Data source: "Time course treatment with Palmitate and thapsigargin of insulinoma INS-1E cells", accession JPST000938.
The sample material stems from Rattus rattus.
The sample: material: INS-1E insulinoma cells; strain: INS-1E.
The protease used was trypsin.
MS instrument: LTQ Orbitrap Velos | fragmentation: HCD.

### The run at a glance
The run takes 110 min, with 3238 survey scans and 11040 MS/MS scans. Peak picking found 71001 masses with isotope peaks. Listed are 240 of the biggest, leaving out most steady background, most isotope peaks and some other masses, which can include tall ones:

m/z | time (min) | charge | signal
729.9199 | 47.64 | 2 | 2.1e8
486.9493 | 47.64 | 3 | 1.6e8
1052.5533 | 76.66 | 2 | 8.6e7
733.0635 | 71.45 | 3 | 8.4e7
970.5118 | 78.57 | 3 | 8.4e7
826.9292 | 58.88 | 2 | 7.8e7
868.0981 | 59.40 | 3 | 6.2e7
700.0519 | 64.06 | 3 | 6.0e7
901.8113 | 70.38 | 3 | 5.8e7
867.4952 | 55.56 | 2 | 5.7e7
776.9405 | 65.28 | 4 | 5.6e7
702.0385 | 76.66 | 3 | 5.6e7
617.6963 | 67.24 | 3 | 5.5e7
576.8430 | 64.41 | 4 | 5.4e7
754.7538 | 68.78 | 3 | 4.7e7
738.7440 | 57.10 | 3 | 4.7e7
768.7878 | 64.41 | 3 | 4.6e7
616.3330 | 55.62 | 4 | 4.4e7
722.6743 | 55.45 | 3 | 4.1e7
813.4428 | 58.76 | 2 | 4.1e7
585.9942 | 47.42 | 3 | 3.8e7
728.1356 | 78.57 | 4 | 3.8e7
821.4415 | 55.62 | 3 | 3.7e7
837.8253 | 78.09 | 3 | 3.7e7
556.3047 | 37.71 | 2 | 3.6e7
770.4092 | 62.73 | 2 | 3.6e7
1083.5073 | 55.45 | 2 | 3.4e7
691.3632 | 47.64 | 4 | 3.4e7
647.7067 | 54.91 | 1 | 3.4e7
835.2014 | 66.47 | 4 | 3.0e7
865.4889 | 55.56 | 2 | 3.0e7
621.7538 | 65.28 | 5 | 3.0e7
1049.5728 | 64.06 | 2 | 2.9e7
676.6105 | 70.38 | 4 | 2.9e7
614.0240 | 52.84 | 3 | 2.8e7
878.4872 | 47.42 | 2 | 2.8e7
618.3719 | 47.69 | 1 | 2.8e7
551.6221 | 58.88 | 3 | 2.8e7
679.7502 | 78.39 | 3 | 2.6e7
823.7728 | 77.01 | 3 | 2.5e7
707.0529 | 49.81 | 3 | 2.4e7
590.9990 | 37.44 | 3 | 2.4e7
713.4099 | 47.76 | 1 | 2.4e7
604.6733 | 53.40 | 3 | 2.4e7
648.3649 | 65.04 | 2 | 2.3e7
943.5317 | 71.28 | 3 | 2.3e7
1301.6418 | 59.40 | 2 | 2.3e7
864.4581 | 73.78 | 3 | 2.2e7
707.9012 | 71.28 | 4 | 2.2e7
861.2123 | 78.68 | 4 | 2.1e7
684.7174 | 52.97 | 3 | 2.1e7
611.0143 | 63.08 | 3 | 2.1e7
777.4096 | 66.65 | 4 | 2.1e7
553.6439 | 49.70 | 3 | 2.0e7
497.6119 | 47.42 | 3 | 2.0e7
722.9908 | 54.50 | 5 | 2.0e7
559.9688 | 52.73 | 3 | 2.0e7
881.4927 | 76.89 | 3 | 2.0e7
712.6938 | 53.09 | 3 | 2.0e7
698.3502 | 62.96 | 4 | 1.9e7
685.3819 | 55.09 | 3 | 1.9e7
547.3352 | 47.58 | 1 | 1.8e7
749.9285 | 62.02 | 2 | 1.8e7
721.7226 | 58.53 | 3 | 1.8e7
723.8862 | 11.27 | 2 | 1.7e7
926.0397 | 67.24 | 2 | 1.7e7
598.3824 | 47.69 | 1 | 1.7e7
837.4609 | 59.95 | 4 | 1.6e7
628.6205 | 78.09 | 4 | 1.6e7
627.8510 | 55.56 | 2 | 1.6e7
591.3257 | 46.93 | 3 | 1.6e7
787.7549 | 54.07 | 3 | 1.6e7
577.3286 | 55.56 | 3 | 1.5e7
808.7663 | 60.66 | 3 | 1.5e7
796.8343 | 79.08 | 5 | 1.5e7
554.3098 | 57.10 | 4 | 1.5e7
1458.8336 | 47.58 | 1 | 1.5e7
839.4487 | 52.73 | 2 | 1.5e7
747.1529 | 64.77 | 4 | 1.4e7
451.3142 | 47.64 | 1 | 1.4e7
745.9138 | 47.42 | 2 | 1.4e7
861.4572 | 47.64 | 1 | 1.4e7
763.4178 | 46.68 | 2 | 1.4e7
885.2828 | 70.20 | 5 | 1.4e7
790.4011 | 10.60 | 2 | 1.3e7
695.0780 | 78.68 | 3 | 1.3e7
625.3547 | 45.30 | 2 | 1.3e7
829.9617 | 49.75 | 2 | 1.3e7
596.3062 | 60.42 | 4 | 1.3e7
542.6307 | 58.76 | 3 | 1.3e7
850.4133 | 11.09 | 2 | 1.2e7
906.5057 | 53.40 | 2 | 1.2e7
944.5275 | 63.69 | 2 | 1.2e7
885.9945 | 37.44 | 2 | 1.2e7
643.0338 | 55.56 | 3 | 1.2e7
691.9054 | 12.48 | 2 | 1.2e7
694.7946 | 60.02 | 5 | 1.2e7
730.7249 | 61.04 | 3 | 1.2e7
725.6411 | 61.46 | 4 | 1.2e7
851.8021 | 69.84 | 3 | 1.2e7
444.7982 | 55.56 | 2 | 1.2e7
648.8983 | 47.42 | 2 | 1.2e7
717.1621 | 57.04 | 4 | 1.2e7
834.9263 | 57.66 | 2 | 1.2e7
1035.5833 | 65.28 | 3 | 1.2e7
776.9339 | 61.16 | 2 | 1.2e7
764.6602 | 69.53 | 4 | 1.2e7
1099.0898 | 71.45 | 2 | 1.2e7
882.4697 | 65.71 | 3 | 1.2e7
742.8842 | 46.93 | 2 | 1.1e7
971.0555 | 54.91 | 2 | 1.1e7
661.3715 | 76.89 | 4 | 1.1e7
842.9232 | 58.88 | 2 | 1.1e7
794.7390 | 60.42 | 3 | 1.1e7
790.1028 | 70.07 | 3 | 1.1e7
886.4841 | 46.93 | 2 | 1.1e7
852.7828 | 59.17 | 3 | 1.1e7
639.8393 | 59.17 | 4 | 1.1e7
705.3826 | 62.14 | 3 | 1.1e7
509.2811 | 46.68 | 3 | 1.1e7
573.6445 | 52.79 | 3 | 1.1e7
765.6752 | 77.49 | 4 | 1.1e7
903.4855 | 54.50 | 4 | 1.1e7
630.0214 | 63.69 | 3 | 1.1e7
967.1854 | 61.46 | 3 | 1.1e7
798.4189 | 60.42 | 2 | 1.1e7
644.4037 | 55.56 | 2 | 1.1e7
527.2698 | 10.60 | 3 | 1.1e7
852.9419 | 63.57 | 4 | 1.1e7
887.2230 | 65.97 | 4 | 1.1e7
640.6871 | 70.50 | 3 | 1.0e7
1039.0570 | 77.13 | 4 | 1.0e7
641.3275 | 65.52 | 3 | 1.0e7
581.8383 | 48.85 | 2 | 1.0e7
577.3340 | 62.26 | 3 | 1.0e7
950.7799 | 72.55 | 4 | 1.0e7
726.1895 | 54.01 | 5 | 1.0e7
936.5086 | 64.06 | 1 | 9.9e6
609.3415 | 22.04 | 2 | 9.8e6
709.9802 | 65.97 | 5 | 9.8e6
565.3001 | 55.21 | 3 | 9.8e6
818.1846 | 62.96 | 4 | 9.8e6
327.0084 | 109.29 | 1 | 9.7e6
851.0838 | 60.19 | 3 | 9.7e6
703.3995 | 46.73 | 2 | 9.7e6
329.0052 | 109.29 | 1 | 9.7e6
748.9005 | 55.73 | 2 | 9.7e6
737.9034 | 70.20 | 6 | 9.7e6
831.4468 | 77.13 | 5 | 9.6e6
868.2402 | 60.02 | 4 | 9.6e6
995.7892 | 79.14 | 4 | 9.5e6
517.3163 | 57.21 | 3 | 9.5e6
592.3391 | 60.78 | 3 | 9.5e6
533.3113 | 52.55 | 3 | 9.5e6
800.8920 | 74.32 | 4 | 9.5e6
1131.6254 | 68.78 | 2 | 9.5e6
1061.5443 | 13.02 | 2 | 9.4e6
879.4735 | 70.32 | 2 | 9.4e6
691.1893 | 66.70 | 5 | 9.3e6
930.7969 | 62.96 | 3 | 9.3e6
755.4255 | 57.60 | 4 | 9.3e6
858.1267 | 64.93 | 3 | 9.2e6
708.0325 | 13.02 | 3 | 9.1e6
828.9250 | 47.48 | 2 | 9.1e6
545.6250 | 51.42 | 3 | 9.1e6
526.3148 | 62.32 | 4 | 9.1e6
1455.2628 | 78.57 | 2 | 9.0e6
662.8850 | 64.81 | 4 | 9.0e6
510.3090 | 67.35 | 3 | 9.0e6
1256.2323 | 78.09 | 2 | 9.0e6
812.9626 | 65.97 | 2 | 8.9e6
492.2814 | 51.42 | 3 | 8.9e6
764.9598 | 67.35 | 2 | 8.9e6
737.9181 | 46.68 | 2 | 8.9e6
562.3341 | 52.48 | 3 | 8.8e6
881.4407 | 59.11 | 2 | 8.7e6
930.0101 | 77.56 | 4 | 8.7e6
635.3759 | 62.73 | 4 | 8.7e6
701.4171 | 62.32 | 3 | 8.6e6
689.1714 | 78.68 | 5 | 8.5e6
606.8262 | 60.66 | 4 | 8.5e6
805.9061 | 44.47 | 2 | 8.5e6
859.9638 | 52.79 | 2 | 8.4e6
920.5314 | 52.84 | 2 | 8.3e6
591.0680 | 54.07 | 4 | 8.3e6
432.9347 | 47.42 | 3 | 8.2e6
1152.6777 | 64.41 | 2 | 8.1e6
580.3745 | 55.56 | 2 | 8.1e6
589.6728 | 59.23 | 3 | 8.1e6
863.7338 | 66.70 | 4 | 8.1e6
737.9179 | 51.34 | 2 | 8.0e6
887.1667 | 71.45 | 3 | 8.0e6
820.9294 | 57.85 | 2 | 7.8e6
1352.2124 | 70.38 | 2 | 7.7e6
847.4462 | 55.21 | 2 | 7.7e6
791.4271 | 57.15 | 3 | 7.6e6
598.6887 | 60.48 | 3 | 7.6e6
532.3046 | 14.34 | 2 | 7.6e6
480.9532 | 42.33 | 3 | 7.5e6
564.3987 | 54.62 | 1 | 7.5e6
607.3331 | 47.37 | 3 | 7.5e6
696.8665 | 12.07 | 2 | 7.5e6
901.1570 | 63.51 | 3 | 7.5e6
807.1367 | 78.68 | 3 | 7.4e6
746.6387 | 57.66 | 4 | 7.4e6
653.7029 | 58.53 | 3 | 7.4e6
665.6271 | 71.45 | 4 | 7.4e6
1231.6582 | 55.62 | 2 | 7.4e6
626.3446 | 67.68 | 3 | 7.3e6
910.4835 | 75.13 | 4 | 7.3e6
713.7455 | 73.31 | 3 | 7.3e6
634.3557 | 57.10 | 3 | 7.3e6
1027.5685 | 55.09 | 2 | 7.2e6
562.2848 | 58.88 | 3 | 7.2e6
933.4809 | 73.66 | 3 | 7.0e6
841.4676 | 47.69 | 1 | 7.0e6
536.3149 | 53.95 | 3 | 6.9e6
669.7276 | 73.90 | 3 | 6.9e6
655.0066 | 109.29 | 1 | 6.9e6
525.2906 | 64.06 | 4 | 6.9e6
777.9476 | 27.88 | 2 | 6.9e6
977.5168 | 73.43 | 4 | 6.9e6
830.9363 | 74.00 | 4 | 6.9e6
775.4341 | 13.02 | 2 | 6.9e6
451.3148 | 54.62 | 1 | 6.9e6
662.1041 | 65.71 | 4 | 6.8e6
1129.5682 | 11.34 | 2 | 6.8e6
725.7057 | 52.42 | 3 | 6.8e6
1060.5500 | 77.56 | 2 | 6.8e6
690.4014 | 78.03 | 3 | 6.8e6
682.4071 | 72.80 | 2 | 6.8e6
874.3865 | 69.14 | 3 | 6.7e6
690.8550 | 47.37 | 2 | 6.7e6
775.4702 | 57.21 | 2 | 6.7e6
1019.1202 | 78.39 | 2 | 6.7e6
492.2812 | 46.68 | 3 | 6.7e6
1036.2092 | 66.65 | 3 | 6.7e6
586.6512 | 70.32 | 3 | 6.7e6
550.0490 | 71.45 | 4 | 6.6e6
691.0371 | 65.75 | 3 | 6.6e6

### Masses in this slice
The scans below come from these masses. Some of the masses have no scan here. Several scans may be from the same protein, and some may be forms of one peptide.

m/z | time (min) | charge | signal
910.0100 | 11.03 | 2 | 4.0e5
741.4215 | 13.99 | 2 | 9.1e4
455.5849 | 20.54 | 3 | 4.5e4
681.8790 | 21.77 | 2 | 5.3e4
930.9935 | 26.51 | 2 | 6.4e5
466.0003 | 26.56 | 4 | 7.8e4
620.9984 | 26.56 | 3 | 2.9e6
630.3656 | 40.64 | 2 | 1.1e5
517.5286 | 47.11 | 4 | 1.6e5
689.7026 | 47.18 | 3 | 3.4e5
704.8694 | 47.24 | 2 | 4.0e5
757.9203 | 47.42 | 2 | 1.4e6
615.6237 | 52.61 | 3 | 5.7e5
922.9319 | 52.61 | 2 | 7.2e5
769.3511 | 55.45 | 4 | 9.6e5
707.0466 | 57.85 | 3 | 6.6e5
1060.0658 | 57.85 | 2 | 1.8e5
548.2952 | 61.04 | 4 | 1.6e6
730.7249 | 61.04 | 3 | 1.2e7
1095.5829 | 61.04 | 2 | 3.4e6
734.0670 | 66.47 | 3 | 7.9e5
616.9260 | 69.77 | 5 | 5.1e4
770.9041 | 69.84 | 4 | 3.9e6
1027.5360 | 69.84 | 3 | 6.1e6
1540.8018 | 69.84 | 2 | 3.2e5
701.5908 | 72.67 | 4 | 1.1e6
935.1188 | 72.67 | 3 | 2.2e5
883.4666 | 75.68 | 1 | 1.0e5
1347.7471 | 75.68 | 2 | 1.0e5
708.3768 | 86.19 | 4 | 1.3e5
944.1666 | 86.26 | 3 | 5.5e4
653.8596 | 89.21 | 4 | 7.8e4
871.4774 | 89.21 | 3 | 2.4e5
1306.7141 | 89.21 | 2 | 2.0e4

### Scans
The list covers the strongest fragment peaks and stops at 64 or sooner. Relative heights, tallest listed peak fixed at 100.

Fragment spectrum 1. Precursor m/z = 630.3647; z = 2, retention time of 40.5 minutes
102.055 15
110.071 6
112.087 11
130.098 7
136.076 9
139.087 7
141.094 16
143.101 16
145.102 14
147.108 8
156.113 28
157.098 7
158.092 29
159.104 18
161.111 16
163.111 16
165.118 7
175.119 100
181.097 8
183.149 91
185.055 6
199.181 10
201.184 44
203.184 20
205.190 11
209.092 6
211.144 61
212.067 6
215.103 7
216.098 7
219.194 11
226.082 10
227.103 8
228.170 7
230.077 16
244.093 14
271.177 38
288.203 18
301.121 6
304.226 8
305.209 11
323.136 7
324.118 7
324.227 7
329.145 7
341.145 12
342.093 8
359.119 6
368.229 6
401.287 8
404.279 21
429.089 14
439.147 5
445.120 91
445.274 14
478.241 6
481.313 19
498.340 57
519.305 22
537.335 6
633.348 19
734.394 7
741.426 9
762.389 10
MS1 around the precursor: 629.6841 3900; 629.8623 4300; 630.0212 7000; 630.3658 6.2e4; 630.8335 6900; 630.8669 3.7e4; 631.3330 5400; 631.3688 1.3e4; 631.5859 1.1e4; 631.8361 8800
Top hit: [iTRAQ8plex]-VDNEPIIR - almost certain, 99%
From: RAS p21 protein activator 4 (Rasa4, D3ZQH9, Rattus norvegicus)
Explained peaks: imm(E) (102.055); imm(R-NH3) (112.087); y1-NH3 (158.092); y1 (175.119); y2-NH3 (271.177); y2 (288.203); cleaved tag (305.209); int. NEP-H2O (323.136); int. PII (324.227); int. NEP (341.145); int. DNE (359.119); y3 (401.287); b1 (404.279); y4-NH3 (481.313); y4 (498.340); b2 (519.305); b3 (633.348); a4 (734.394); y6 (741.426); b4 (762.389)

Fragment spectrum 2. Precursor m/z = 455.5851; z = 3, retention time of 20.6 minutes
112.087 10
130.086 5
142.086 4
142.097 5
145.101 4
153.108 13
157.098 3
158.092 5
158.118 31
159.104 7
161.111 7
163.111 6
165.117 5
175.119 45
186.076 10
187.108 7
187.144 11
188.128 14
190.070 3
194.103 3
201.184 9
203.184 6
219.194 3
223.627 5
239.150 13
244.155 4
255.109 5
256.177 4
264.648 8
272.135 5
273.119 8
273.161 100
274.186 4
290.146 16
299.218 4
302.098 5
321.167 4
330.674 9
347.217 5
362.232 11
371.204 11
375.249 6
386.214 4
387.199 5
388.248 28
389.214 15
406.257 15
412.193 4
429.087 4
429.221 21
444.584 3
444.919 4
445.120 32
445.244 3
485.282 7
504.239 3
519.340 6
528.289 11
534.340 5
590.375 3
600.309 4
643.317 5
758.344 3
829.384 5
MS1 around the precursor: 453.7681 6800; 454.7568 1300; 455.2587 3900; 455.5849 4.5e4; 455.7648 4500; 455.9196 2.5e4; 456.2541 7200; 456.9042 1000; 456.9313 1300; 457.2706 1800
Top hit: [iTRAQ8plex]-TLADDVRDR - almost certain, 99%
From: Diaphanous-related formin 2 (Diaph2, A0A8I5ZUN2, Rattus norvegicus)
Explained peaks: imm(R-NH3) (112.087); y1-NH3 (158.092); y1 (175.119); y3 2+ (223.627); int. VR (256.177); y4-NH3 2+ (264.648); y2-H2O (272.135); y2-NH3 (273.119); y4 2+ (273.161); y2 (290.146); int. ADD (302.098); y5 2+ (330.674); int. DVR (371.204); b1 (406.257); y3-NH3 (429.221); b2 (519.340); y4-NH3 (528.289); b3 (590.375); y5-NH3 (643.317); y6-NH3 (758.344); y7-NH3 (829.384)

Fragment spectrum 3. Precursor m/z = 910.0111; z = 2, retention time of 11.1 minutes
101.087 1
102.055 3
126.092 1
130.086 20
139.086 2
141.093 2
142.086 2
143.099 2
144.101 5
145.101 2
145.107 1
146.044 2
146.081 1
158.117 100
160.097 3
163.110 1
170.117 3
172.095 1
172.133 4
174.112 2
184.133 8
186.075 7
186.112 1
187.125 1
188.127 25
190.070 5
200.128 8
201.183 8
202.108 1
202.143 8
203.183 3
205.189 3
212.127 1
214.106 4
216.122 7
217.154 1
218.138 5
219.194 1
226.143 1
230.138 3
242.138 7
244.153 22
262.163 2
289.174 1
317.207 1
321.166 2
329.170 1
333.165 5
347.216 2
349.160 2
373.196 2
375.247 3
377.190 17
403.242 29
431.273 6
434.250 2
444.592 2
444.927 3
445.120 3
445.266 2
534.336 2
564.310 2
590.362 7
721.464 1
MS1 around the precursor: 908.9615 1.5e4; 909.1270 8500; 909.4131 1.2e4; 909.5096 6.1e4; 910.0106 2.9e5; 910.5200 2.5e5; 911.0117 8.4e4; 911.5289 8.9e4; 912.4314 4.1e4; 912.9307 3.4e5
Top hit: [iTRAQ8plex]-ERMELLQIAQQR - about even, 50%
From: Janus kinase and microtubule interacting protein 3 (Jakmip3, D3ZXX4, Rattus norvegicus), if the peptide is right
Explained peaks: imm(E) (102.055); b1 (434.250); b2 (590.362)

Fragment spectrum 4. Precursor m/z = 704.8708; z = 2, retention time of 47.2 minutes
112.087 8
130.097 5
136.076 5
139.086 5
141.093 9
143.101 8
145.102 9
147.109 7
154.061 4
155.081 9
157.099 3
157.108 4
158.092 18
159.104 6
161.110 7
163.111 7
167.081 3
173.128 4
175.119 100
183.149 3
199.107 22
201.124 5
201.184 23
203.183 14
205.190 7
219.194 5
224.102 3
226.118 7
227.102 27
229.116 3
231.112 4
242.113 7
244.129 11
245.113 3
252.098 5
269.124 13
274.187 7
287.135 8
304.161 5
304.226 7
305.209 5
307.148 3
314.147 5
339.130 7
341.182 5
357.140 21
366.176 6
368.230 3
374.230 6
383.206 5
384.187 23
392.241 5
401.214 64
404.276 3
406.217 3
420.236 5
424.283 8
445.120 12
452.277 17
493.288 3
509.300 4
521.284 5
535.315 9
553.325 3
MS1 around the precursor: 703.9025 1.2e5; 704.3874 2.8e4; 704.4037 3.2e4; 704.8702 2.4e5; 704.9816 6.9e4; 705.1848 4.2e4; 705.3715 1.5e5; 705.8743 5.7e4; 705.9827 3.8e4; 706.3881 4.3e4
Top hit: [iTRAQ8plex]-FTVPGSDPER - almost certain, 99%
From: Similar to CG31122-PA (Predicted) (C9h2orf69, A6IP35, Rattus norvegicus)
Explained peaks: imm(R-NH3) (112.087); int. PG (155.081); y1-H2O (157.108); y1-NH3 (158.092); int. TV-CO (173.128); y1 (175.119); int. PE-CO (199.107); int. TV (201.124); int. PGS-H2O (224.102); int. PE (227.102); int. PGS (242.113); y2-NH3 (287.135); y2 (304.161); cleaved tag (305.209); int. VPGS (341.182); int. PGSD (357.140); y3-H2O (383.206); y3-NH3 (384.187); y3 (401.214); a1 (424.283); b1 (452.277); b2-H2O (535.315); b2 (553.325)

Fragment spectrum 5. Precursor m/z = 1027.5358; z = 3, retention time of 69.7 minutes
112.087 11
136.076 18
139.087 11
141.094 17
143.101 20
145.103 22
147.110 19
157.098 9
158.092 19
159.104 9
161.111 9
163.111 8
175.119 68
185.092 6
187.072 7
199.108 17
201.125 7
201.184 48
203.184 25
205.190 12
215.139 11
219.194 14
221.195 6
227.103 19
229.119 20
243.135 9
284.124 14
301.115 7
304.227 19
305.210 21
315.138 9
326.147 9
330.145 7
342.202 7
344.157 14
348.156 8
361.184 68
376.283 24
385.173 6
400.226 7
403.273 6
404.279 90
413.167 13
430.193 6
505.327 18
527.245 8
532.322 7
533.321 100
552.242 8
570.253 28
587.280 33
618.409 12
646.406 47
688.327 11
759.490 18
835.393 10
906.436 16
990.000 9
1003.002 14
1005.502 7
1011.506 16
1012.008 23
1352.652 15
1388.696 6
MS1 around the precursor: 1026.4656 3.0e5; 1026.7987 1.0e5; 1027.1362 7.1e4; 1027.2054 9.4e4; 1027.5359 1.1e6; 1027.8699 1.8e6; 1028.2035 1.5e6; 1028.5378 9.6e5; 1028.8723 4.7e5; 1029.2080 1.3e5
Top hit: [iTRAQ8plex]-VEIIANDQGNRITPSYVAFTPEGER - almost certain, 99%
From: Endoplasmic reticulum chaperone BiP (Hspa5, P06761, Rattus norvegicus)
Explained peaks: imm(R-NH3) (112.087); imm(Y) (136.076); int. PS-CO (157.098); y1-NH3 (158.092); y1 (175.119); int. PS (185.092); int. EG (187.072); int. TP (199.108); int. IT (215.139); int. PE (227.103); int. EI (243.135); int. PEG (284.124); int. AND (301.115); cleaved tag (305.210); int. PSY-H2O (330.145); y3-NH3 (344.157); int. PSY (348.156); y3 (361.184); a1 (376.283); int. TPEG (385.173); b1 (404.279); int. PEGE (413.167); a2 (505.327); b2 (533.321); y5-NH3 (570.253); y5 (587.280); a3 (618.409); b3 (646.406); y6 (688.327); b4 (759.490); y7 (835.393); y8 (906.436); y18-NH3 2+ (1003.002); y9 (1005.502); y18 2+ (1011.506); y18 2+ iso1 (1012.008); y12 (1352.652)

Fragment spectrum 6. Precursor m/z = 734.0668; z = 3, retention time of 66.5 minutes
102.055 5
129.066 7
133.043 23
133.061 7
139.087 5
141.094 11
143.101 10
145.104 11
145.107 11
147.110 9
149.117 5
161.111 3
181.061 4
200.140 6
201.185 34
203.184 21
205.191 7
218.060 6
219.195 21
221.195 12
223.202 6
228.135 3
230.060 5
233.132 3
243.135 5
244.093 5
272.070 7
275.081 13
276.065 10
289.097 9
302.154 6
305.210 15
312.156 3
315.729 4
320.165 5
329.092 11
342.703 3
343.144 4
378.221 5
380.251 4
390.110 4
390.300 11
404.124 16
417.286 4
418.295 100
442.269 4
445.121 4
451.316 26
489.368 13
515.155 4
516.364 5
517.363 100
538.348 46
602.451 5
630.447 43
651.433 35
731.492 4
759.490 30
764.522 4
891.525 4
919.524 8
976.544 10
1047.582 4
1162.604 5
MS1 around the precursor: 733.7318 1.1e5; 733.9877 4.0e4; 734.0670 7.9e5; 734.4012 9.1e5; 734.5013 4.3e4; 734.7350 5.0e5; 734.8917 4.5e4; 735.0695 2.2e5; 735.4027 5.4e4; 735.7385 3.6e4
Top hit: [iTRAQ8plex]-LVIEC[Carbamidomethyl]GADC[Carbamidomethyl]NILSK[iTRAQ8plex] - almost certain, 99%
From: M-phase phosphoprotein 8 (Mphosph8, Q7TP67, Rattus norvegicus)
Explained peaks: imm(E) (102.055); int. GA (129.066); imm(C(cam)) (133.043); int. NI-CO (200.140); int. C[Carbamidomethyl]G (218.060); int. NI (228.135); int. IE (243.135); int. GAD (244.093); int. C[Carbamidomethyl]N (275.081); int. DC[Carbamidomethyl] (276.065); int. C[Carbamidomethyl]GA (289.097); cleaved tag (305.210); int. DC[Carbamidomethyl]N (390.110); a1 (390.300); int. C[Carbamidomethyl]GAD (404.124); b1 (418.295); y1 (451.316); a2 (489.368); b2 (517.363); y2 (538.348); a3 (602.451); b3 (630.447); y3 (651.433); a4 (731.492); b4 (759.490); y4 (764.522); a5 (891.525); b5 (919.524); b6 (976.544); b7 (1047.582); b8 (1162.604)

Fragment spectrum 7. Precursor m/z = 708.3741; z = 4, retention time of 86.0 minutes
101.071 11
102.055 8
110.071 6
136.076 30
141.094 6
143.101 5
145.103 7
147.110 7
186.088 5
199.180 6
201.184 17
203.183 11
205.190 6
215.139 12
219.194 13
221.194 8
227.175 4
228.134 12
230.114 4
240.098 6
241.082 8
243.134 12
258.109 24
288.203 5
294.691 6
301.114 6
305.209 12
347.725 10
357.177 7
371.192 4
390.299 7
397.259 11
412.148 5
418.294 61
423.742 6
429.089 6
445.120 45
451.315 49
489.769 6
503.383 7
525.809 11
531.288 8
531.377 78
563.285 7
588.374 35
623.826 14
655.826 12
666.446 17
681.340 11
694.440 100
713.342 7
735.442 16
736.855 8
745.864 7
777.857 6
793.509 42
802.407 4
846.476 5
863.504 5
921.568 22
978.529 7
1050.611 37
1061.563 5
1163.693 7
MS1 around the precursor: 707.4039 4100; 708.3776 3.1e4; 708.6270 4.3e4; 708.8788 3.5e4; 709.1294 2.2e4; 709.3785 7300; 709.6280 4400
Top hit: [iTRAQ8plex]-LLYVQELLEDGQM[Oxidation]DQFHK[iTRAQ8plex] - almost certain, 99%
From: Actin-related protein 5 (Actr5, D3ZAQ1, Rattus norvegicus)
Explained peaks: imm(Q) (101.071); imm(E) (102.055); imm(H) (110.071); imm(Y) (136.076); int. GQ (186.088); int. LL-CO (199.180); int. EL-CO (215.139); int. LL (227.175); int. VQ (228.134); int. QE-CO (230.114); int. QE-H2O (240.098); int. EL (243.134); int. QE (258.109); y2 2+ (294.691); int. DGQ (301.114); cleaved tag (305.209); int. VQE (357.177); int. QEL (371.192); a1 (390.299); b1 (418.294); y4-NH3 2+ (423.742); y1 (451.315); y5 2+ (489.769); a2 (503.383); y6-CH4SO 2+ (531.288); b2 (531.377); y6 2+ (563.285); y2 (588.374); y8-CH4SO 2+ (623.826); y8 2+ (655.826); a3 (666.446); y9-CH4SO 2+ (681.340); b3 (694.440); y9 2+ (713.342); y3 (735.442); y10-CH4SO 2+ (745.864); y10 2+ (777.857); b4 (793.509); y4-NH3 (846.476); y4 (863.504); b5 (921.568); y5 (978.529); b6 (1050.611); y6-CH4SO (1061.563); b7 (1163.693)

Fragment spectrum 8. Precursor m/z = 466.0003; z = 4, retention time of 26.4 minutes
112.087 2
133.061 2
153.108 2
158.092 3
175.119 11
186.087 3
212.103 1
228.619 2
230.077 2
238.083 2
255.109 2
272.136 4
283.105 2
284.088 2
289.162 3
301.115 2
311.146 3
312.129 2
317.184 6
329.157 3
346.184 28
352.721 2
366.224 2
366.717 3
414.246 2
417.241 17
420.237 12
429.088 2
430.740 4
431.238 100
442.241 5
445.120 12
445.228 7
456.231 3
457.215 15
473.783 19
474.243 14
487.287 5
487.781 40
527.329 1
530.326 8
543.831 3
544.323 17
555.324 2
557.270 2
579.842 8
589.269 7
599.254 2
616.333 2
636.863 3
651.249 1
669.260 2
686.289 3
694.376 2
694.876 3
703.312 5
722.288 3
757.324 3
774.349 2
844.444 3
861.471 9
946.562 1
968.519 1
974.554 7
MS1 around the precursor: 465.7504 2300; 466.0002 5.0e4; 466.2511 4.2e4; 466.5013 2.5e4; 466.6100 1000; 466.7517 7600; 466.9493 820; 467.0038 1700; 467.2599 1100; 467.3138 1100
Top hit: [iTRAQ8plex]-N[Deamidated]GRVEIIANDQGNR - almost certain, 98%
From: Endoplasmic reticulum chaperone BiP (Hspa5, P06761, Rattus norvegicus)
Explained peaks: imm(R-NH3) (112.087); y1-NH3 (158.092); y1 (175.119); int. AN (186.087); int. ND (230.077); y2-NH3 (272.136); y2 (289.162); int. AND (301.115); b3 2+ (317.184); y3-NH3 (329.157); y3 (346.184); b4 2+ (366.717); b1 (420.237); b5 2+ (431.238); int. GRVE (442.241); y4-H2O (456.231); y4-NH3 (457.215); y4 (474.243); b6 2+ (487.781); b7 2+ (544.323); b8 2+ (579.842); y5 (589.269); b3-NH3 (616.333); b9 2+ (636.863); y6-NH3 (686.289); b10 2+ (694.376); b10 2+ iso1 (694.876); y6 (703.312); y7-NH3 (757.324); y7 (774.349); b5-NH3 (844.444); b5 (861.471); a6 (946.562); b6 (974.554)

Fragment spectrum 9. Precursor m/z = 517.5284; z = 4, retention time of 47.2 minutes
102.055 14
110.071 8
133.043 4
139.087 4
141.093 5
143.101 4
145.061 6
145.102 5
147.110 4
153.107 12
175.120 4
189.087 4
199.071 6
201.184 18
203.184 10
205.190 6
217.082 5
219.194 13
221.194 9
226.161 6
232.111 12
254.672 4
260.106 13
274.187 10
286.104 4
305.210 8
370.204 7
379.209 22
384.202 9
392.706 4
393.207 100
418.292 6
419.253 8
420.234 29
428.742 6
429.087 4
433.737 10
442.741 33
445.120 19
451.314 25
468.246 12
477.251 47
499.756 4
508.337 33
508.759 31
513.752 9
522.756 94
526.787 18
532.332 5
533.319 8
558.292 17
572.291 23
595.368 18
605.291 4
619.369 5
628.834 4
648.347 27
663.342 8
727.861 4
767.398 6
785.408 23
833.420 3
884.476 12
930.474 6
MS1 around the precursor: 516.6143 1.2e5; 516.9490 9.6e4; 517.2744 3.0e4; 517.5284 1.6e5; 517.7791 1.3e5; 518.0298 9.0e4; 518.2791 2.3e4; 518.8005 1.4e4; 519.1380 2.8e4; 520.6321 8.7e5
Top hit: [iTRAQ8plex]-DLN[Deamidated]HVC[Carbamidomethyl]VISESGK[iTRAQ8plex] - almost certain, 99%
From: Hypoxanthine-guanine phosphoribosyltransferase (Hprt1, P27605, Rattus norvegicus)
Explained peaks: imm(E) (102.055); imm(H) (110.071); imm(C(cam)) (133.043); int. SG (145.061); int. SE-CO (189.087); int. SE-H2O (199.071); int. SE (217.082); y1 2+ (226.161); int. VC[Carbamidomethyl]-CO (232.111); y2 2+ (254.672); int. VC[Carbamidomethyl] (260.106); cleaved tag (305.210); b4-H2O 2+ (384.202); b4 2+ (393.207); b1 (420.234); b5-H2O 2+ (433.737); b5 2+ (442.741); y1 (451.314); y2 (508.337); b6-H2O 2+ (513.752); b6 2+ (522.756); b2 (533.319); b7 2+ (572.291); y3 (595.368); b8 2+ (628.834); b3 (648.347); b9-H2O 2+ (663.342); b10-H2O 2+ (727.861); b4-H2O (767.398); b4 (785.408); b5 (884.476)

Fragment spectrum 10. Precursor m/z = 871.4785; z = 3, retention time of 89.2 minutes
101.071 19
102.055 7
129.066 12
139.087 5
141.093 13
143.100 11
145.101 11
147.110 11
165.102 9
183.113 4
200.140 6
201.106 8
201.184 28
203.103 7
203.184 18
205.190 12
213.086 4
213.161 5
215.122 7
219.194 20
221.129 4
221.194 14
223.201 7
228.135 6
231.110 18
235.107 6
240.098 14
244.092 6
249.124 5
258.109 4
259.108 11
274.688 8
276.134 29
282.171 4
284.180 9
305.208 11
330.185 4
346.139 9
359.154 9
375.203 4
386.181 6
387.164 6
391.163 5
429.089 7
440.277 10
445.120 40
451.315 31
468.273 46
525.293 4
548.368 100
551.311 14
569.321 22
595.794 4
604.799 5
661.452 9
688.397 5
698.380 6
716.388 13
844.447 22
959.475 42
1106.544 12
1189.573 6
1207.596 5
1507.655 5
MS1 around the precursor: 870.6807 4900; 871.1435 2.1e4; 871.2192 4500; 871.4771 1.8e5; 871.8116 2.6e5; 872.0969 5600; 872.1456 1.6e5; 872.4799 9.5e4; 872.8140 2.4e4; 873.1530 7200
Top hit: [iTRAQ8plex]-YTFQDFTEQFQVLLPK[iTRAQ8plex] - almost certain, 99%
From: Unconventional myosin-IXb (Myo9b, Q63358, Rattus norvegicus)
Explained peaks: imm(Q) (101.071); imm(E) (102.055); int. QV-CO (200.140); int. VL (213.161); int. TF-CO (221.129); int. QV (228.135); int. TF-H2O (231.110); int. EQ-H2O (240.098); int. QD (244.092); int. TF (249.124); int. EQ (258.109); y2 2+ (274.688); int. FQ (276.134); cleaved tag (305.208); int. TEQ (359.154); int. FQV (375.203); int. FQD (391.163); a1 (440.277); y1 (451.315); b1 (468.273); y2 (548.368); b2-H2O (551.311); b2 (569.321); y3 (661.452); a3 (688.397); b3-H2O (698.380); b3 (716.388); b4 (844.447); b5 (959.475); b6 (1106.544); b7-H2O (1189.573); b7 (1207.596)

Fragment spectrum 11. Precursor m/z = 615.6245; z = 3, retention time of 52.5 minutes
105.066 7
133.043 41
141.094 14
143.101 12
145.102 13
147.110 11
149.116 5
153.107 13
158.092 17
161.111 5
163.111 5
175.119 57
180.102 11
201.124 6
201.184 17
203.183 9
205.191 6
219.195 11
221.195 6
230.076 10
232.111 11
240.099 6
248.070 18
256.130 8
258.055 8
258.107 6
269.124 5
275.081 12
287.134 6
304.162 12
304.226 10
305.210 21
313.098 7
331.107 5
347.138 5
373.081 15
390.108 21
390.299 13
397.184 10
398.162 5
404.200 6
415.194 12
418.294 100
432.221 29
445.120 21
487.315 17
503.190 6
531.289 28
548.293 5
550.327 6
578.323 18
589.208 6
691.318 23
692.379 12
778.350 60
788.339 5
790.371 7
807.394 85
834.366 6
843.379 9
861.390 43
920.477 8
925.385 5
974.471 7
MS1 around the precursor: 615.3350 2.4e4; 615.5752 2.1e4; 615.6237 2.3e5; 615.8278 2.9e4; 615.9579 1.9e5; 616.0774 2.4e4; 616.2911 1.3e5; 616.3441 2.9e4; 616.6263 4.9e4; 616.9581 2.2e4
Top hit: [iTRAQ8plex]-LC[Carbamidomethyl]NDLM[Oxidation]SC[Carbamidomethyl]VQER - almost certain, 99%
From: Protein kinase C and casein kinase substrate in neurons protein 1 (Pacsin1, Q9Z0W5, Rattus norvegicus)
Explained peaks: imm(C(cam)) (133.043); y1-NH3 (158.092); y1 (175.119); int. ND (230.076); int. QE-H2O (240.099); int. SC[Carbamidomethyl] (248.070); int. QE (258.107); int. C[Carbamidomethyl]N (275.081); y2-NH3 (287.134); y2 (304.162); cleaved tag (305.210); int. SC[Carbamidomethyl]V (347.138); int. C[Carbamidomethyl]ND (390.108); a1 (390.299); y3-NH3 (415.194); b1 (418.294); y3 (432.221); int. C[Carbamidomethyl]NDL (503.190); y4 (531.289); a2 (550.327); b2 (578.323); y5 (691.318); b3 (692.379); y6 (778.350); b4-NH3 (790.371); b4 (807.394); y7-CH4SO (861.390); b5 (920.477); y7 (925.385); y8-CH4SO (974.471)

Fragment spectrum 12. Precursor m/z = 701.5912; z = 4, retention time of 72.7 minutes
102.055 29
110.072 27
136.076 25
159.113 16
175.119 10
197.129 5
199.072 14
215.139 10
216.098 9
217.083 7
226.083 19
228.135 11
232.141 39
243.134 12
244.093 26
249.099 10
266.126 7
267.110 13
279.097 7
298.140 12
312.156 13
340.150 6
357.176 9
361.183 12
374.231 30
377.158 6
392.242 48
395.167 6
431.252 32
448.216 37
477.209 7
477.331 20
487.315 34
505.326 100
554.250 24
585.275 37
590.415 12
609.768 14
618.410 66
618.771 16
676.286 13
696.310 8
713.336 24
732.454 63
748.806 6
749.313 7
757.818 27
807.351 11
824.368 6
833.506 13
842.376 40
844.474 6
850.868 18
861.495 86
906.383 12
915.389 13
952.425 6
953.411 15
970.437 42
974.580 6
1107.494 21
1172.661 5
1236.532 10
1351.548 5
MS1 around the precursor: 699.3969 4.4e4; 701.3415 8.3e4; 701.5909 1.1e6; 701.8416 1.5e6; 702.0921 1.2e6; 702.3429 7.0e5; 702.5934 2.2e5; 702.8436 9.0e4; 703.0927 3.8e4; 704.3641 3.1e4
Top hit: [iTRAQ8plex]-SLLNEIESVYDEHQEQHSEGR - almost certain, 99%
From: SIN3 transcription regulator family member B (Sin3b, A0ABK0LBX2, Rattus norvegicus)
Explained peaks: imm(E) (102.055); imm(H) (110.072); imm(Y) (136.076); y1 (175.119); int. ES-H2O (199.072); int. EI-CO (215.139); y4-NH3 2+ (216.098); int. ES (217.083); int. NE-H2O (226.083); int. LN (228.135); y2 (232.141); int. EI (243.134); int. NE (244.093); int. EH-H2O (249.099); int. HQ (266.126); int. EH (267.110); int. YD (279.097); int. LNE (357.176); y3 (361.183); int. EHQ-H2O (377.158); b1 (392.242); int. EHQ (395.167); y4 (448.216); y8-NH3 2+ (477.209); a2 (477.331); b2-H2O (487.315); b2 (505.326); y9 2+ (554.250); y5 (585.275); a3 (590.415); y10-H2O 2+ (609.768); b3 (618.410); y10 2+ (618.771); y11 2+ (676.286); y6-NH3 (696.310); y6 (713.336); b4 (732.454); y12-H2O 2+ (748.806); y12-H2O 2+ iso1 (749.313); y12 2+ (757.818); y13 2+ (807.351); y7-H2O (824.368); a5 (833.506); y7 (842.376); b5-NH3 (844.474); y14 2+ (850.868); b5 (861.495); y15-H2O 2+ (906.383); y15 2+ (915.389); y8-H2O (952.425); y8-NH3 (953.411); y8 (970.437); b6 (974.580); y9 (1107.494); y10 (1236.532); y11 (1351.548)

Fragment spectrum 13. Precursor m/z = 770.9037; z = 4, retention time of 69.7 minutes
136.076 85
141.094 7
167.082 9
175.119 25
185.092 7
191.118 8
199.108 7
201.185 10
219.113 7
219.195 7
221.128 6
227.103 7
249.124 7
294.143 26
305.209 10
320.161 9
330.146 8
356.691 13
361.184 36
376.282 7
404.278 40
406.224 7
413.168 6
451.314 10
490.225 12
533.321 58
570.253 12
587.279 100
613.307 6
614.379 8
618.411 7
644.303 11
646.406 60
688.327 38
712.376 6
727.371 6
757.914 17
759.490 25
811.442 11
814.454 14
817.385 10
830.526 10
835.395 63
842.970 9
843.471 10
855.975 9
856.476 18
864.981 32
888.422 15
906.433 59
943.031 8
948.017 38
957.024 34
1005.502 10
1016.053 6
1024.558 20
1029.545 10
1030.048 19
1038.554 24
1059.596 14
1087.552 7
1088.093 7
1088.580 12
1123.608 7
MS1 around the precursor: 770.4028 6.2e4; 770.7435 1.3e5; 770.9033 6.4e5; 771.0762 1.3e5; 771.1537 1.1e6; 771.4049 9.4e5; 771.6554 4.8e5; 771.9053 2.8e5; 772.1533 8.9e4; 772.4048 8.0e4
Same neutral mass as scan 5, at another charge and at about the same time. Recurring here: scan 5's b4, y1, y3, y5, y6, y7, y8 and y9.
Top hit: [iTRAQ8plex]-VEIIANDQGNRITPSYVAFTPEGER - almost certain, 99%
From: Endoplasmic reticulum chaperone BiP (Hspa5, P06761, Rattus norvegicus)
Explained peaks: imm(Y) (136.076); int. PS-H2O (167.082); y1 (175.119); int. PS (185.092); int. AF-CO (191.118); int. TP (199.108); int. AF (219.113); int. FT-CO (221.128); int. PE (227.103); int. FT (249.124); y5 2+ (294.143); cleaved tag (305.209); int. AFT (320.161); y3 (361.184); a1 (376.282); b1 (404.278); int. PEGE (413.168); y4 (490.225); b2 (533.321); y5-NH3 (570.253); y5 (587.279); a3 (618.411); b3 (646.406); y6 (688.327); b11 2+ (757.914); b4 (759.490); b12 2+ (814.454); y7-H2O (817.385); b5 (830.526); y7 (835.395); b13-H2O 2+ (855.975); b13-NH3 2+ (856.476); b13 2+ (864.981); y8-H2O (888.422); y8 (906.433); b15-H2O 2+ (948.017); b15 2+ (957.024); y9 (1005.502); b16-H2O 2+ (1029.545); b16-NH3 2+ (1030.048); b16 2+ (1038.554); b7 (1059.596); b17 2+ (1088.093); b17 2+ iso1 (1088.580); b18 2+ (1123.608)

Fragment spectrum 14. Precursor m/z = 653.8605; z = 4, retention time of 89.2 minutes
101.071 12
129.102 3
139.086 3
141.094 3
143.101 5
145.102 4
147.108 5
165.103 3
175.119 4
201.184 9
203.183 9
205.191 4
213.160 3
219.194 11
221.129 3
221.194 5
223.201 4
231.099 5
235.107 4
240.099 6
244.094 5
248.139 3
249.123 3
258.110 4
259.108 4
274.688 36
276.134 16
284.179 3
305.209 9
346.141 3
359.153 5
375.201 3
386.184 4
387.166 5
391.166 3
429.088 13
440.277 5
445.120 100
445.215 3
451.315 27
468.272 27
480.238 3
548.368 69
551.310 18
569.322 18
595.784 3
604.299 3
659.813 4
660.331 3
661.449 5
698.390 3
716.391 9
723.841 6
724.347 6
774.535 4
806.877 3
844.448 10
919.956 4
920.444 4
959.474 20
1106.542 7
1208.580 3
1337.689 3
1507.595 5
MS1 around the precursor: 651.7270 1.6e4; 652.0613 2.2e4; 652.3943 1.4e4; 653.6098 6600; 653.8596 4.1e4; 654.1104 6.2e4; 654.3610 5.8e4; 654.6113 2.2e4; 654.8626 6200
Same neutral mass as scan 10, in a different charge state and at about the same time. Shared peaks include scan 10's b3, b4, b5, b6, y1, y2, y2 2+ and y3.
Top hit: [iTRAQ8plex]-YTFQDFTEQFQVLLPK[iTRAQ8plex] - almost certain, 99%
From: Unconventional myosin-IXb (Myo9b, Q63358, Rattus norvegicus)
Explained peaks: imm(Q) (101.071); int. VL (213.160); int. TF-CO (221.129); int. TE (231.099); int. EQ-H2O (240.099); int. QD (244.094); int. FQ-CO (248.139); int. TF (249.123); int. EQ (258.110); y2 2+ (274.688); int. FQ (276.134); cleaved tag (305.209); int. TEQ (359.153); int. FQV (375.201); a1 (440.277); y1 (451.315); b1 (468.272); y2 (548.368); b2-H2O (551.310); b2 (569.322); y3 (661.449); b3 (716.391); y4 (774.535); b4 (844.448); b5 (959.474); b6 (1106.542)

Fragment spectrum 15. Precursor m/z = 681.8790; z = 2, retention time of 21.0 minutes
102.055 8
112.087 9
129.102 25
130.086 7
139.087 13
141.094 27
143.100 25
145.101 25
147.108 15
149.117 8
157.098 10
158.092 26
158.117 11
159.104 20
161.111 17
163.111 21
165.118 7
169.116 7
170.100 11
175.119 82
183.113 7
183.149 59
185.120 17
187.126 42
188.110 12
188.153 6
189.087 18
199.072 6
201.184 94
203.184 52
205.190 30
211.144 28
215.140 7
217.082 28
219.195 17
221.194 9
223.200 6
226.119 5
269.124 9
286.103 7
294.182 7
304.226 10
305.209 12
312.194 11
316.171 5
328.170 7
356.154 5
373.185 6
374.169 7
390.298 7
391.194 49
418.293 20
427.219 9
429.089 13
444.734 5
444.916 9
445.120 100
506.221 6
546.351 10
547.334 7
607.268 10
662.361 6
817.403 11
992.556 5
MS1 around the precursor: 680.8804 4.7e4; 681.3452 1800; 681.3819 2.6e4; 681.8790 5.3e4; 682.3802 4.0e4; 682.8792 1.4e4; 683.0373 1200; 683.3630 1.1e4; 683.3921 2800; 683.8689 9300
Top hit: [Acetyl]-AK[iTRAQ8plex]PLTDSER - almost certain, 99%
From: Glycogen phosphorylase, brain form (Pygb, P53534, Rattus norvegicus)
Explained peaks: imm(E) (102.055); imm(R-NH3) (112.087); y1-NH3 (158.092); y1 (175.119); cleaved tag (305.209); y3-H2O (373.185); y3-NH3 (374.169); y3 (391.194); y4 (506.221); b2 (546.351); y5 (607.268); y7 (817.403)

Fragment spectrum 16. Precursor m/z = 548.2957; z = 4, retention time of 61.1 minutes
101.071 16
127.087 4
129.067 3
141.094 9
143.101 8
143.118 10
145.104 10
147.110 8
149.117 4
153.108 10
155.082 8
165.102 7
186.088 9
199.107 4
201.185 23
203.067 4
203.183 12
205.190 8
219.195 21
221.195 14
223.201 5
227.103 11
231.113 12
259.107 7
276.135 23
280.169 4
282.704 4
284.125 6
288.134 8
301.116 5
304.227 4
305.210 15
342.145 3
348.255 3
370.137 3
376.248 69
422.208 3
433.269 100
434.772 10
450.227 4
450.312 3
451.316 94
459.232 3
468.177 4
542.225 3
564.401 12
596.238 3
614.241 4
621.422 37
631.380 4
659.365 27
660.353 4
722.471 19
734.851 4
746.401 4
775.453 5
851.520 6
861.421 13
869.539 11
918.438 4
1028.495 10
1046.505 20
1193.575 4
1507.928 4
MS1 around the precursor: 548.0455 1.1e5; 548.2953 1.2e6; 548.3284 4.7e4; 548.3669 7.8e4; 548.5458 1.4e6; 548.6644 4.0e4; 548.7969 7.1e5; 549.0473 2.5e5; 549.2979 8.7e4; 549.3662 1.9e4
Top hit: [iTRAQ8plex]-AGPESDGQFQFTGIK[iTRAQ8plex] - almost certain, 99%
From: ATP synthase F(0) complex subunit k, mitochondrial (Atp5mk, Q9JJW3, Rattus norvegicus)
Explained peaks: imm(Q) (101.071); int. GP-CO (127.087); int. GP (155.082); int. GQ (186.088); int. PE-CO (199.107); int. SD (203.067); int. PE (227.103); int. QF (276.135); y2 2+ (282.704); int. GPE (284.125); int. DGQ (301.116); cleaved tag (305.210); a1 (348.255); b1 (376.248); b2 (433.269); y1 (451.316); y2 (564.401); int. PESDGQ (614.241); y3 (621.422); b4 (659.365); y4 (722.471); b5 (746.401); y5-H2O (851.520); b6 (861.421); y5 (869.539); b7 (918.438); b8-H2O (1028.495); b8 (1046.505); b9 (1193.575)

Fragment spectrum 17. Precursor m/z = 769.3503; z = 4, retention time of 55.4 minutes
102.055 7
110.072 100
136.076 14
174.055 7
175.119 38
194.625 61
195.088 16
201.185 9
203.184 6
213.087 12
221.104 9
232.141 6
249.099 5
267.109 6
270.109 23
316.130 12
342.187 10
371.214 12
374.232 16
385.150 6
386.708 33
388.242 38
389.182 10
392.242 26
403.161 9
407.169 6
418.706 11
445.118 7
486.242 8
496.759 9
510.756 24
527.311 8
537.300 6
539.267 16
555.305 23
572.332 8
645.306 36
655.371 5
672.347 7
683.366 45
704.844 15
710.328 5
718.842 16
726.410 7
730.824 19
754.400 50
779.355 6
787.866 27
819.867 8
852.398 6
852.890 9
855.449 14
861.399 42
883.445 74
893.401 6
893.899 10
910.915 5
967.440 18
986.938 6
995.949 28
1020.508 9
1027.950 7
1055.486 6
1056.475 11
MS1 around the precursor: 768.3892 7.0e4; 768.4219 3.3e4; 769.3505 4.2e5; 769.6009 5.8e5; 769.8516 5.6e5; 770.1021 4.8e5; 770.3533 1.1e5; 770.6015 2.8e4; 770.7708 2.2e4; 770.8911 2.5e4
Top hit: [iTRAQ8plex]-SYQAEHGPDFPW[Dioxidation]SVGEDM[Oxidation]SVDGRR - more likely than not, 75%
From: Phosphatidylserine lipase ABHD16A (Abhd16a, Q6MG55, Rattus norvegicus), if the peptide is right
Explained peaks: imm(E) (102.055); imm(H) (110.072); imm(Y) (136.076); y1 (175.119); y3 2+ (194.625); int. HG (195.088); int. PD (213.087); int. EH-H2O (249.099); int. EH (267.109); int. GPD (270.109); int. PW[Dioxidation] (316.130); y3-NH3 (371.214); int. PW[Dioxidation]S-H2O (385.150); y7-CH4SO 2+ (386.708); y3 (388.242); b1 (392.242); int. PW[Dioxidation]S (403.161); int. HGPD (407.169); y7 2+ (418.706); y4-NH3 (486.242); b6 2+ (510.756); a2 (527.311); b2-H2O (537.300); b7 2+ (539.267); b2 (555.305); b9 2+ (645.306); a3 (655.371); y6-NH3 (672.347); b3 (683.366); b10-NH3 2+ (710.328); b10 2+ (718.842); a4 (726.410); b4 (754.400); y14-CH4SO 2+ (787.866); y14 2+ (819.867); a5 (855.449); y15-CH4SO 2+ (861.399); b5 (883.445); y15 2+ (893.401); y15 2+ iso1 (893.899); b13-H2O 2+ (910.915); b23 3+ (967.440); y18-CH4SO 2+ (995.949); b6 (1020.508); y18 2+ (1027.950)

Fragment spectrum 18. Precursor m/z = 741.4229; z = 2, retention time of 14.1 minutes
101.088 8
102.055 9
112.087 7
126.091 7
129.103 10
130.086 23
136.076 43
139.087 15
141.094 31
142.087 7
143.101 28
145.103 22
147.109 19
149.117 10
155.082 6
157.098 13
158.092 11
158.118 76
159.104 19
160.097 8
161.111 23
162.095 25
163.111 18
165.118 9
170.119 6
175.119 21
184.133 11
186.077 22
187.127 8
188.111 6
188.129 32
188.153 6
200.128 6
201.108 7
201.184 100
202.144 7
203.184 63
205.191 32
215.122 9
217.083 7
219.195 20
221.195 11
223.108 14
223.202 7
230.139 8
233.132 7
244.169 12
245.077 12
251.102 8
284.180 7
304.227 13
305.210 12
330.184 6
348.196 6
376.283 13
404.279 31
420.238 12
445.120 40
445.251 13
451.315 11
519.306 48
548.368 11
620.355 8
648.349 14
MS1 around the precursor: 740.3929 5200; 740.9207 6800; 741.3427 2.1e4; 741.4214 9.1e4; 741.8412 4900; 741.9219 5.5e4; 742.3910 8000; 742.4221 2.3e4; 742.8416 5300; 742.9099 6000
Top hit: [iTRAQ8plex]-VDEANTPK[iTRAQ8plex] - highly likely, 90%
From: Kinase suppressor of ras 2 (Ksr2, M0RBD3, Rattus norvegicus)
Explained peaks: imm(E) (102.055); cleaved tag (305.210); a1 (376.283); b1 (404.279); y1 (451.315); b2 (519.306); y2 (548.368); a3 (620.355); b3 (648.349)

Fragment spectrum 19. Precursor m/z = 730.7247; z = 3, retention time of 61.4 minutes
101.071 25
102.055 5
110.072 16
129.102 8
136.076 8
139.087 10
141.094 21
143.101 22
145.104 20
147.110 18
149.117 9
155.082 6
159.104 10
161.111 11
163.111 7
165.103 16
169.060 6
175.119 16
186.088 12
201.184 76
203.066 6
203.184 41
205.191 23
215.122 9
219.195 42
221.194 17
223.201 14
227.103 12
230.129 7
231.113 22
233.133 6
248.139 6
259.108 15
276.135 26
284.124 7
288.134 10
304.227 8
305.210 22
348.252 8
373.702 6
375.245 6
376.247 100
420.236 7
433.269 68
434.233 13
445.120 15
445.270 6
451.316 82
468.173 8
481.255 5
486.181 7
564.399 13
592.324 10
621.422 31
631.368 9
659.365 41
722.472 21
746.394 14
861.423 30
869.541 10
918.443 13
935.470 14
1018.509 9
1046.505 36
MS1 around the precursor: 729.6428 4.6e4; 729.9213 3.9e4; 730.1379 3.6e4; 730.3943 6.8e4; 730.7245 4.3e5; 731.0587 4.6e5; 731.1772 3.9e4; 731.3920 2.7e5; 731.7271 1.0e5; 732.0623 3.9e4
The same neutral mass as scan 16, at another charge and at about the same time. Recurring here: scan 16's b6, b7, b8, y1, y2, y3, y4 and y5.
Top hit: [iTRAQ8plex]-AGPESDGQFQFTGIK[iTRAQ8plex] - almost certain, 99%
From: ATP synthase F(0) complex subunit k, mitochondrial (Atp5mk, Q9JJW3, Rattus norvegicus)
Explained peaks: imm(Q) (101.071); imm(E) (102.055); int. GPE (284.124); cleaved tag (305.210); a1 (348.252); b1 (376.247); b2 (433.269); y1 (451.316); int. PESDG (486.181); y2 (564.399); y3 (621.422); a4 (631.368); b4 (659.365); y4 (722.472); b5 (746.394); b6 (861.423); y5 (869.541); b7 (918.443); a8 (1018.509); b8 (1046.505)

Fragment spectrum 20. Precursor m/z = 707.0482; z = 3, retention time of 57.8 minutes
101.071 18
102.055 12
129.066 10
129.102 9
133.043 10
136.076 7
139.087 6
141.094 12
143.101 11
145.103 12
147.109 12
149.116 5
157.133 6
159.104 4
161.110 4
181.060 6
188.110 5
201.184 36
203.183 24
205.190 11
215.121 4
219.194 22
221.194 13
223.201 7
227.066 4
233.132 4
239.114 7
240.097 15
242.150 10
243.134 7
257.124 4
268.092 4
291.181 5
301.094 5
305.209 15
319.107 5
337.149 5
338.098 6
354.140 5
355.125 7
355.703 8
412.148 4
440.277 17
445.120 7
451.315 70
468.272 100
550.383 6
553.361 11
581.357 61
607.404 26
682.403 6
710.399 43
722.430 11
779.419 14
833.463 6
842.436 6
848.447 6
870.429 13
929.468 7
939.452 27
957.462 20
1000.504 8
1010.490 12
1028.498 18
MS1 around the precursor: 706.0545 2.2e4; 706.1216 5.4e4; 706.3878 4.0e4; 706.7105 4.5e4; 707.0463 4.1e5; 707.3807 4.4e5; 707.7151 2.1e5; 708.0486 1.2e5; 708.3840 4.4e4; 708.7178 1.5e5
Top hit: [iTRAQ8plex]-YLEC[Carbamidomethyl]SALQQDGVK[iTRAQ8plex] - almost certain, 99%
From: Rho-related GTP-binding protein RhoG (Rhog, Q32PX6, Rattus norvegicus)
Explained peaks: imm(Q) (101.071); imm(E) (102.055); imm(C(cam)) (133.043); imm(Y) (136.076); int. LQ (242.150); int. LE (243.134); int. QQ (257.124); int. C[Carbamidomethyl]SA-H2O (301.094); cleaved tag (305.209); int. C[Carbamidomethyl]SA (319.107); a1 (440.277); y1 (451.315); b1 (468.272); y2 (550.383); a2 (553.361); b2 (581.357); y3 (607.404); a3 (682.403); b3 (710.399); y4 (722.430); y5-NH3 (833.463); a4 (842.436); b4 (870.429); a5 (929.468); b5-H2O (939.452); b5 (957.462); a6 (1000.504); b6-H2O (1010.490); b6 (1028.498)

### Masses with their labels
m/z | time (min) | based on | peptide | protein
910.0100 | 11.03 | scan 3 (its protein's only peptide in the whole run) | [iTRAQ8plex]-ERMELLQIAQQR (only a guess) | Jakmip3, if the peptide is right (rests on one peptide)
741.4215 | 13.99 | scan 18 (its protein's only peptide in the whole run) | [iTRAQ8plex]-VDEANTPK[iTRAQ8plex] | Ksr2 (rests on one peptide)
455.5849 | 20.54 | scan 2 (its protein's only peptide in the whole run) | [iTRAQ8plex]-TLADDVRDR | Diaph2 (rests on one peptide)
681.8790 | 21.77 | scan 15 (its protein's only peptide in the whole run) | [Acetyl]-AK[iTRAQ8plex]PLTDSER | Pygb (rests on one peptide)
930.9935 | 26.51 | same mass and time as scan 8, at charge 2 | [iTRAQ8plex]-N[Deamidated]GRVEIIANDQGNR | Hspa5
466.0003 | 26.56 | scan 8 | [iTRAQ8plex]-N[Deamidated]GRVEIIANDQGNR | Hspa5
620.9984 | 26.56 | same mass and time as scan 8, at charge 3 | [iTRAQ8plex]-N[Deamidated]GRVEIIANDQGNR | Hspa5
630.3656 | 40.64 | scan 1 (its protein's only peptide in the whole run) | [iTRAQ8plex]-VDNEPIIR | Rasa4 (rests on one peptide)
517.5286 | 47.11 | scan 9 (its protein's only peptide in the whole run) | [iTRAQ8plex]-DLN[Deamidated]HVC[Carbamidomethyl]VISESGK[iTRAQ8plex] | Hprt1 (rests on one peptide)
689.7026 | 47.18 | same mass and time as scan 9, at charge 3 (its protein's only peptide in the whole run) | [iTRAQ8plex]-DLN[Deamidated]HVC[Carbamidomethyl]VISESGK[iTRAQ8plex] | Hprt1 (rests on one peptide)
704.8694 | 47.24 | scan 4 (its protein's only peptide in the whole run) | [iTRAQ8plex]-FTVPGSDPER | C9h2orf69 (rests on one peptide)
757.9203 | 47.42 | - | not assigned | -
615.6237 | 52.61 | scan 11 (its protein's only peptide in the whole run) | [iTRAQ8plex]-LC[Carbamidomethyl]NDLM[Oxidation]SC[Carbamidomethyl]VQER | Pacsin1 (rests on one peptide)
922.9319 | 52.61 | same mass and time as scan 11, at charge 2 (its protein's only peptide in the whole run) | [iTRAQ8plex]-LC[Carbamidomethyl]NDLM[Oxidation]SC[Carbamidomethyl]VQER | Pacsin1 (rests on one peptide)
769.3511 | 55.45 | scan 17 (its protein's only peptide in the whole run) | [iTRAQ8plex]-SYQAEHGPDFPW[Dioxidation]SVGEDM[Oxidation]SVDGRR (uncertain) | Abhd16a, if the peptide is right (rests on one peptide)
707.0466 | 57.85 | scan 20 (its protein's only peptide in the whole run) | [iTRAQ8plex]-YLEC[Carbamidomethyl]SALQQDGVK[iTRAQ8plex] | Rhog (rests on one peptide)
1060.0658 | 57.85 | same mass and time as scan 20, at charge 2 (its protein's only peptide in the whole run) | [iTRAQ8plex]-YLEC[Carbamidomethyl]SALQQDGVK[iTRAQ8plex] | Rhog (rests on one peptide)
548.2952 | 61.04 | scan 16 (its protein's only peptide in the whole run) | [iTRAQ8plex]-AGPESDGQFQFTGIK[iTRAQ8plex] | Atp5mk (rests on one peptide)
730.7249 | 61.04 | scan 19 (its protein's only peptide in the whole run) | [iTRAQ8plex]-AGPESDGQFQFTGIK[iTRAQ8plex] | Atp5mk (rests on one peptide)
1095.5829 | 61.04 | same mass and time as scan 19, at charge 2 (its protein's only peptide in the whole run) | [iTRAQ8plex]-AGPESDGQFQFTGIK[iTRAQ8plex] | Atp5mk (rests on one peptide)
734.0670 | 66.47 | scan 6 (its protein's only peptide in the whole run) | [iTRAQ8plex]-LVIEC[Carbamidomethyl]GADC[Carbamidomethyl]NILSK[iTRAQ8plex] | Mphosph8 (rests on one peptide)
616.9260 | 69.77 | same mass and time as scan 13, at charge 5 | [iTRAQ8plex]-VEIIANDQGNRITPSYVAFTPEGER | Hspa5
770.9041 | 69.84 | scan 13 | [iTRAQ8plex]-VEIIANDQGNRITPSYVAFTPEGER | Hspa5
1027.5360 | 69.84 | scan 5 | [iTRAQ8plex]-VEIIANDQGNRITPSYVAFTPEGER | Hspa5
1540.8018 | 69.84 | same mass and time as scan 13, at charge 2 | [iTRAQ8plex]-VEIIANDQGNRITPSYVAFTPEGER | Hspa5
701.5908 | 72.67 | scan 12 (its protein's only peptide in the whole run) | [iTRAQ8plex]-SLLNEIESVYDEHQEQHSEGR | Sin3b (rests on one peptide)
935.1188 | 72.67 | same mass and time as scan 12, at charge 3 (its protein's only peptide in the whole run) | [iTRAQ8plex]-SLLNEIESVYDEHQEQHSEGR | Sin3b (rests on one peptide)
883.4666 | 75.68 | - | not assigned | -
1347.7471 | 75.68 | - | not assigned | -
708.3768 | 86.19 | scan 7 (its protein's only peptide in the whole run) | [iTRAQ8plex]-LLYVQELLEDGQM[Oxidation]DQFHK[iTRAQ8plex] | Actr5 (rests on one peptide)
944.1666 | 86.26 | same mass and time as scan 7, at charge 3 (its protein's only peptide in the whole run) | [iTRAQ8plex]-LLYVQELLEDGQM[Oxidation]DQFHK[iTRAQ8plex] | Actr5 (rests on one peptide)
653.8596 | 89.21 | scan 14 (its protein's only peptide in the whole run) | [iTRAQ8plex]-YTFQDFTEQFQVLLPK[iTRAQ8plex] | Myo9b (rests on one peptide)
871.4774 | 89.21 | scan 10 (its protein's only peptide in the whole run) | [iTRAQ8plex]-YTFQDFTEQFQVLLPK[iTRAQ8plex] | Myo9b (rests on one peptide)
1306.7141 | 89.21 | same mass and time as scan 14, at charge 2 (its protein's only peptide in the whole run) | [iTRAQ8plex]-YTFQDFTEQFQVLLPK[iTRAQ8plex] | Myo9b (rests on one peptide)

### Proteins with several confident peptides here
- Scans 5, 8 and 13: 2 peptides of Endoplasmic reticulum chaperone BiP (Hspa5, P06761, Rattus norvegicus). These scans cover residues 47-74 of its 654 residues.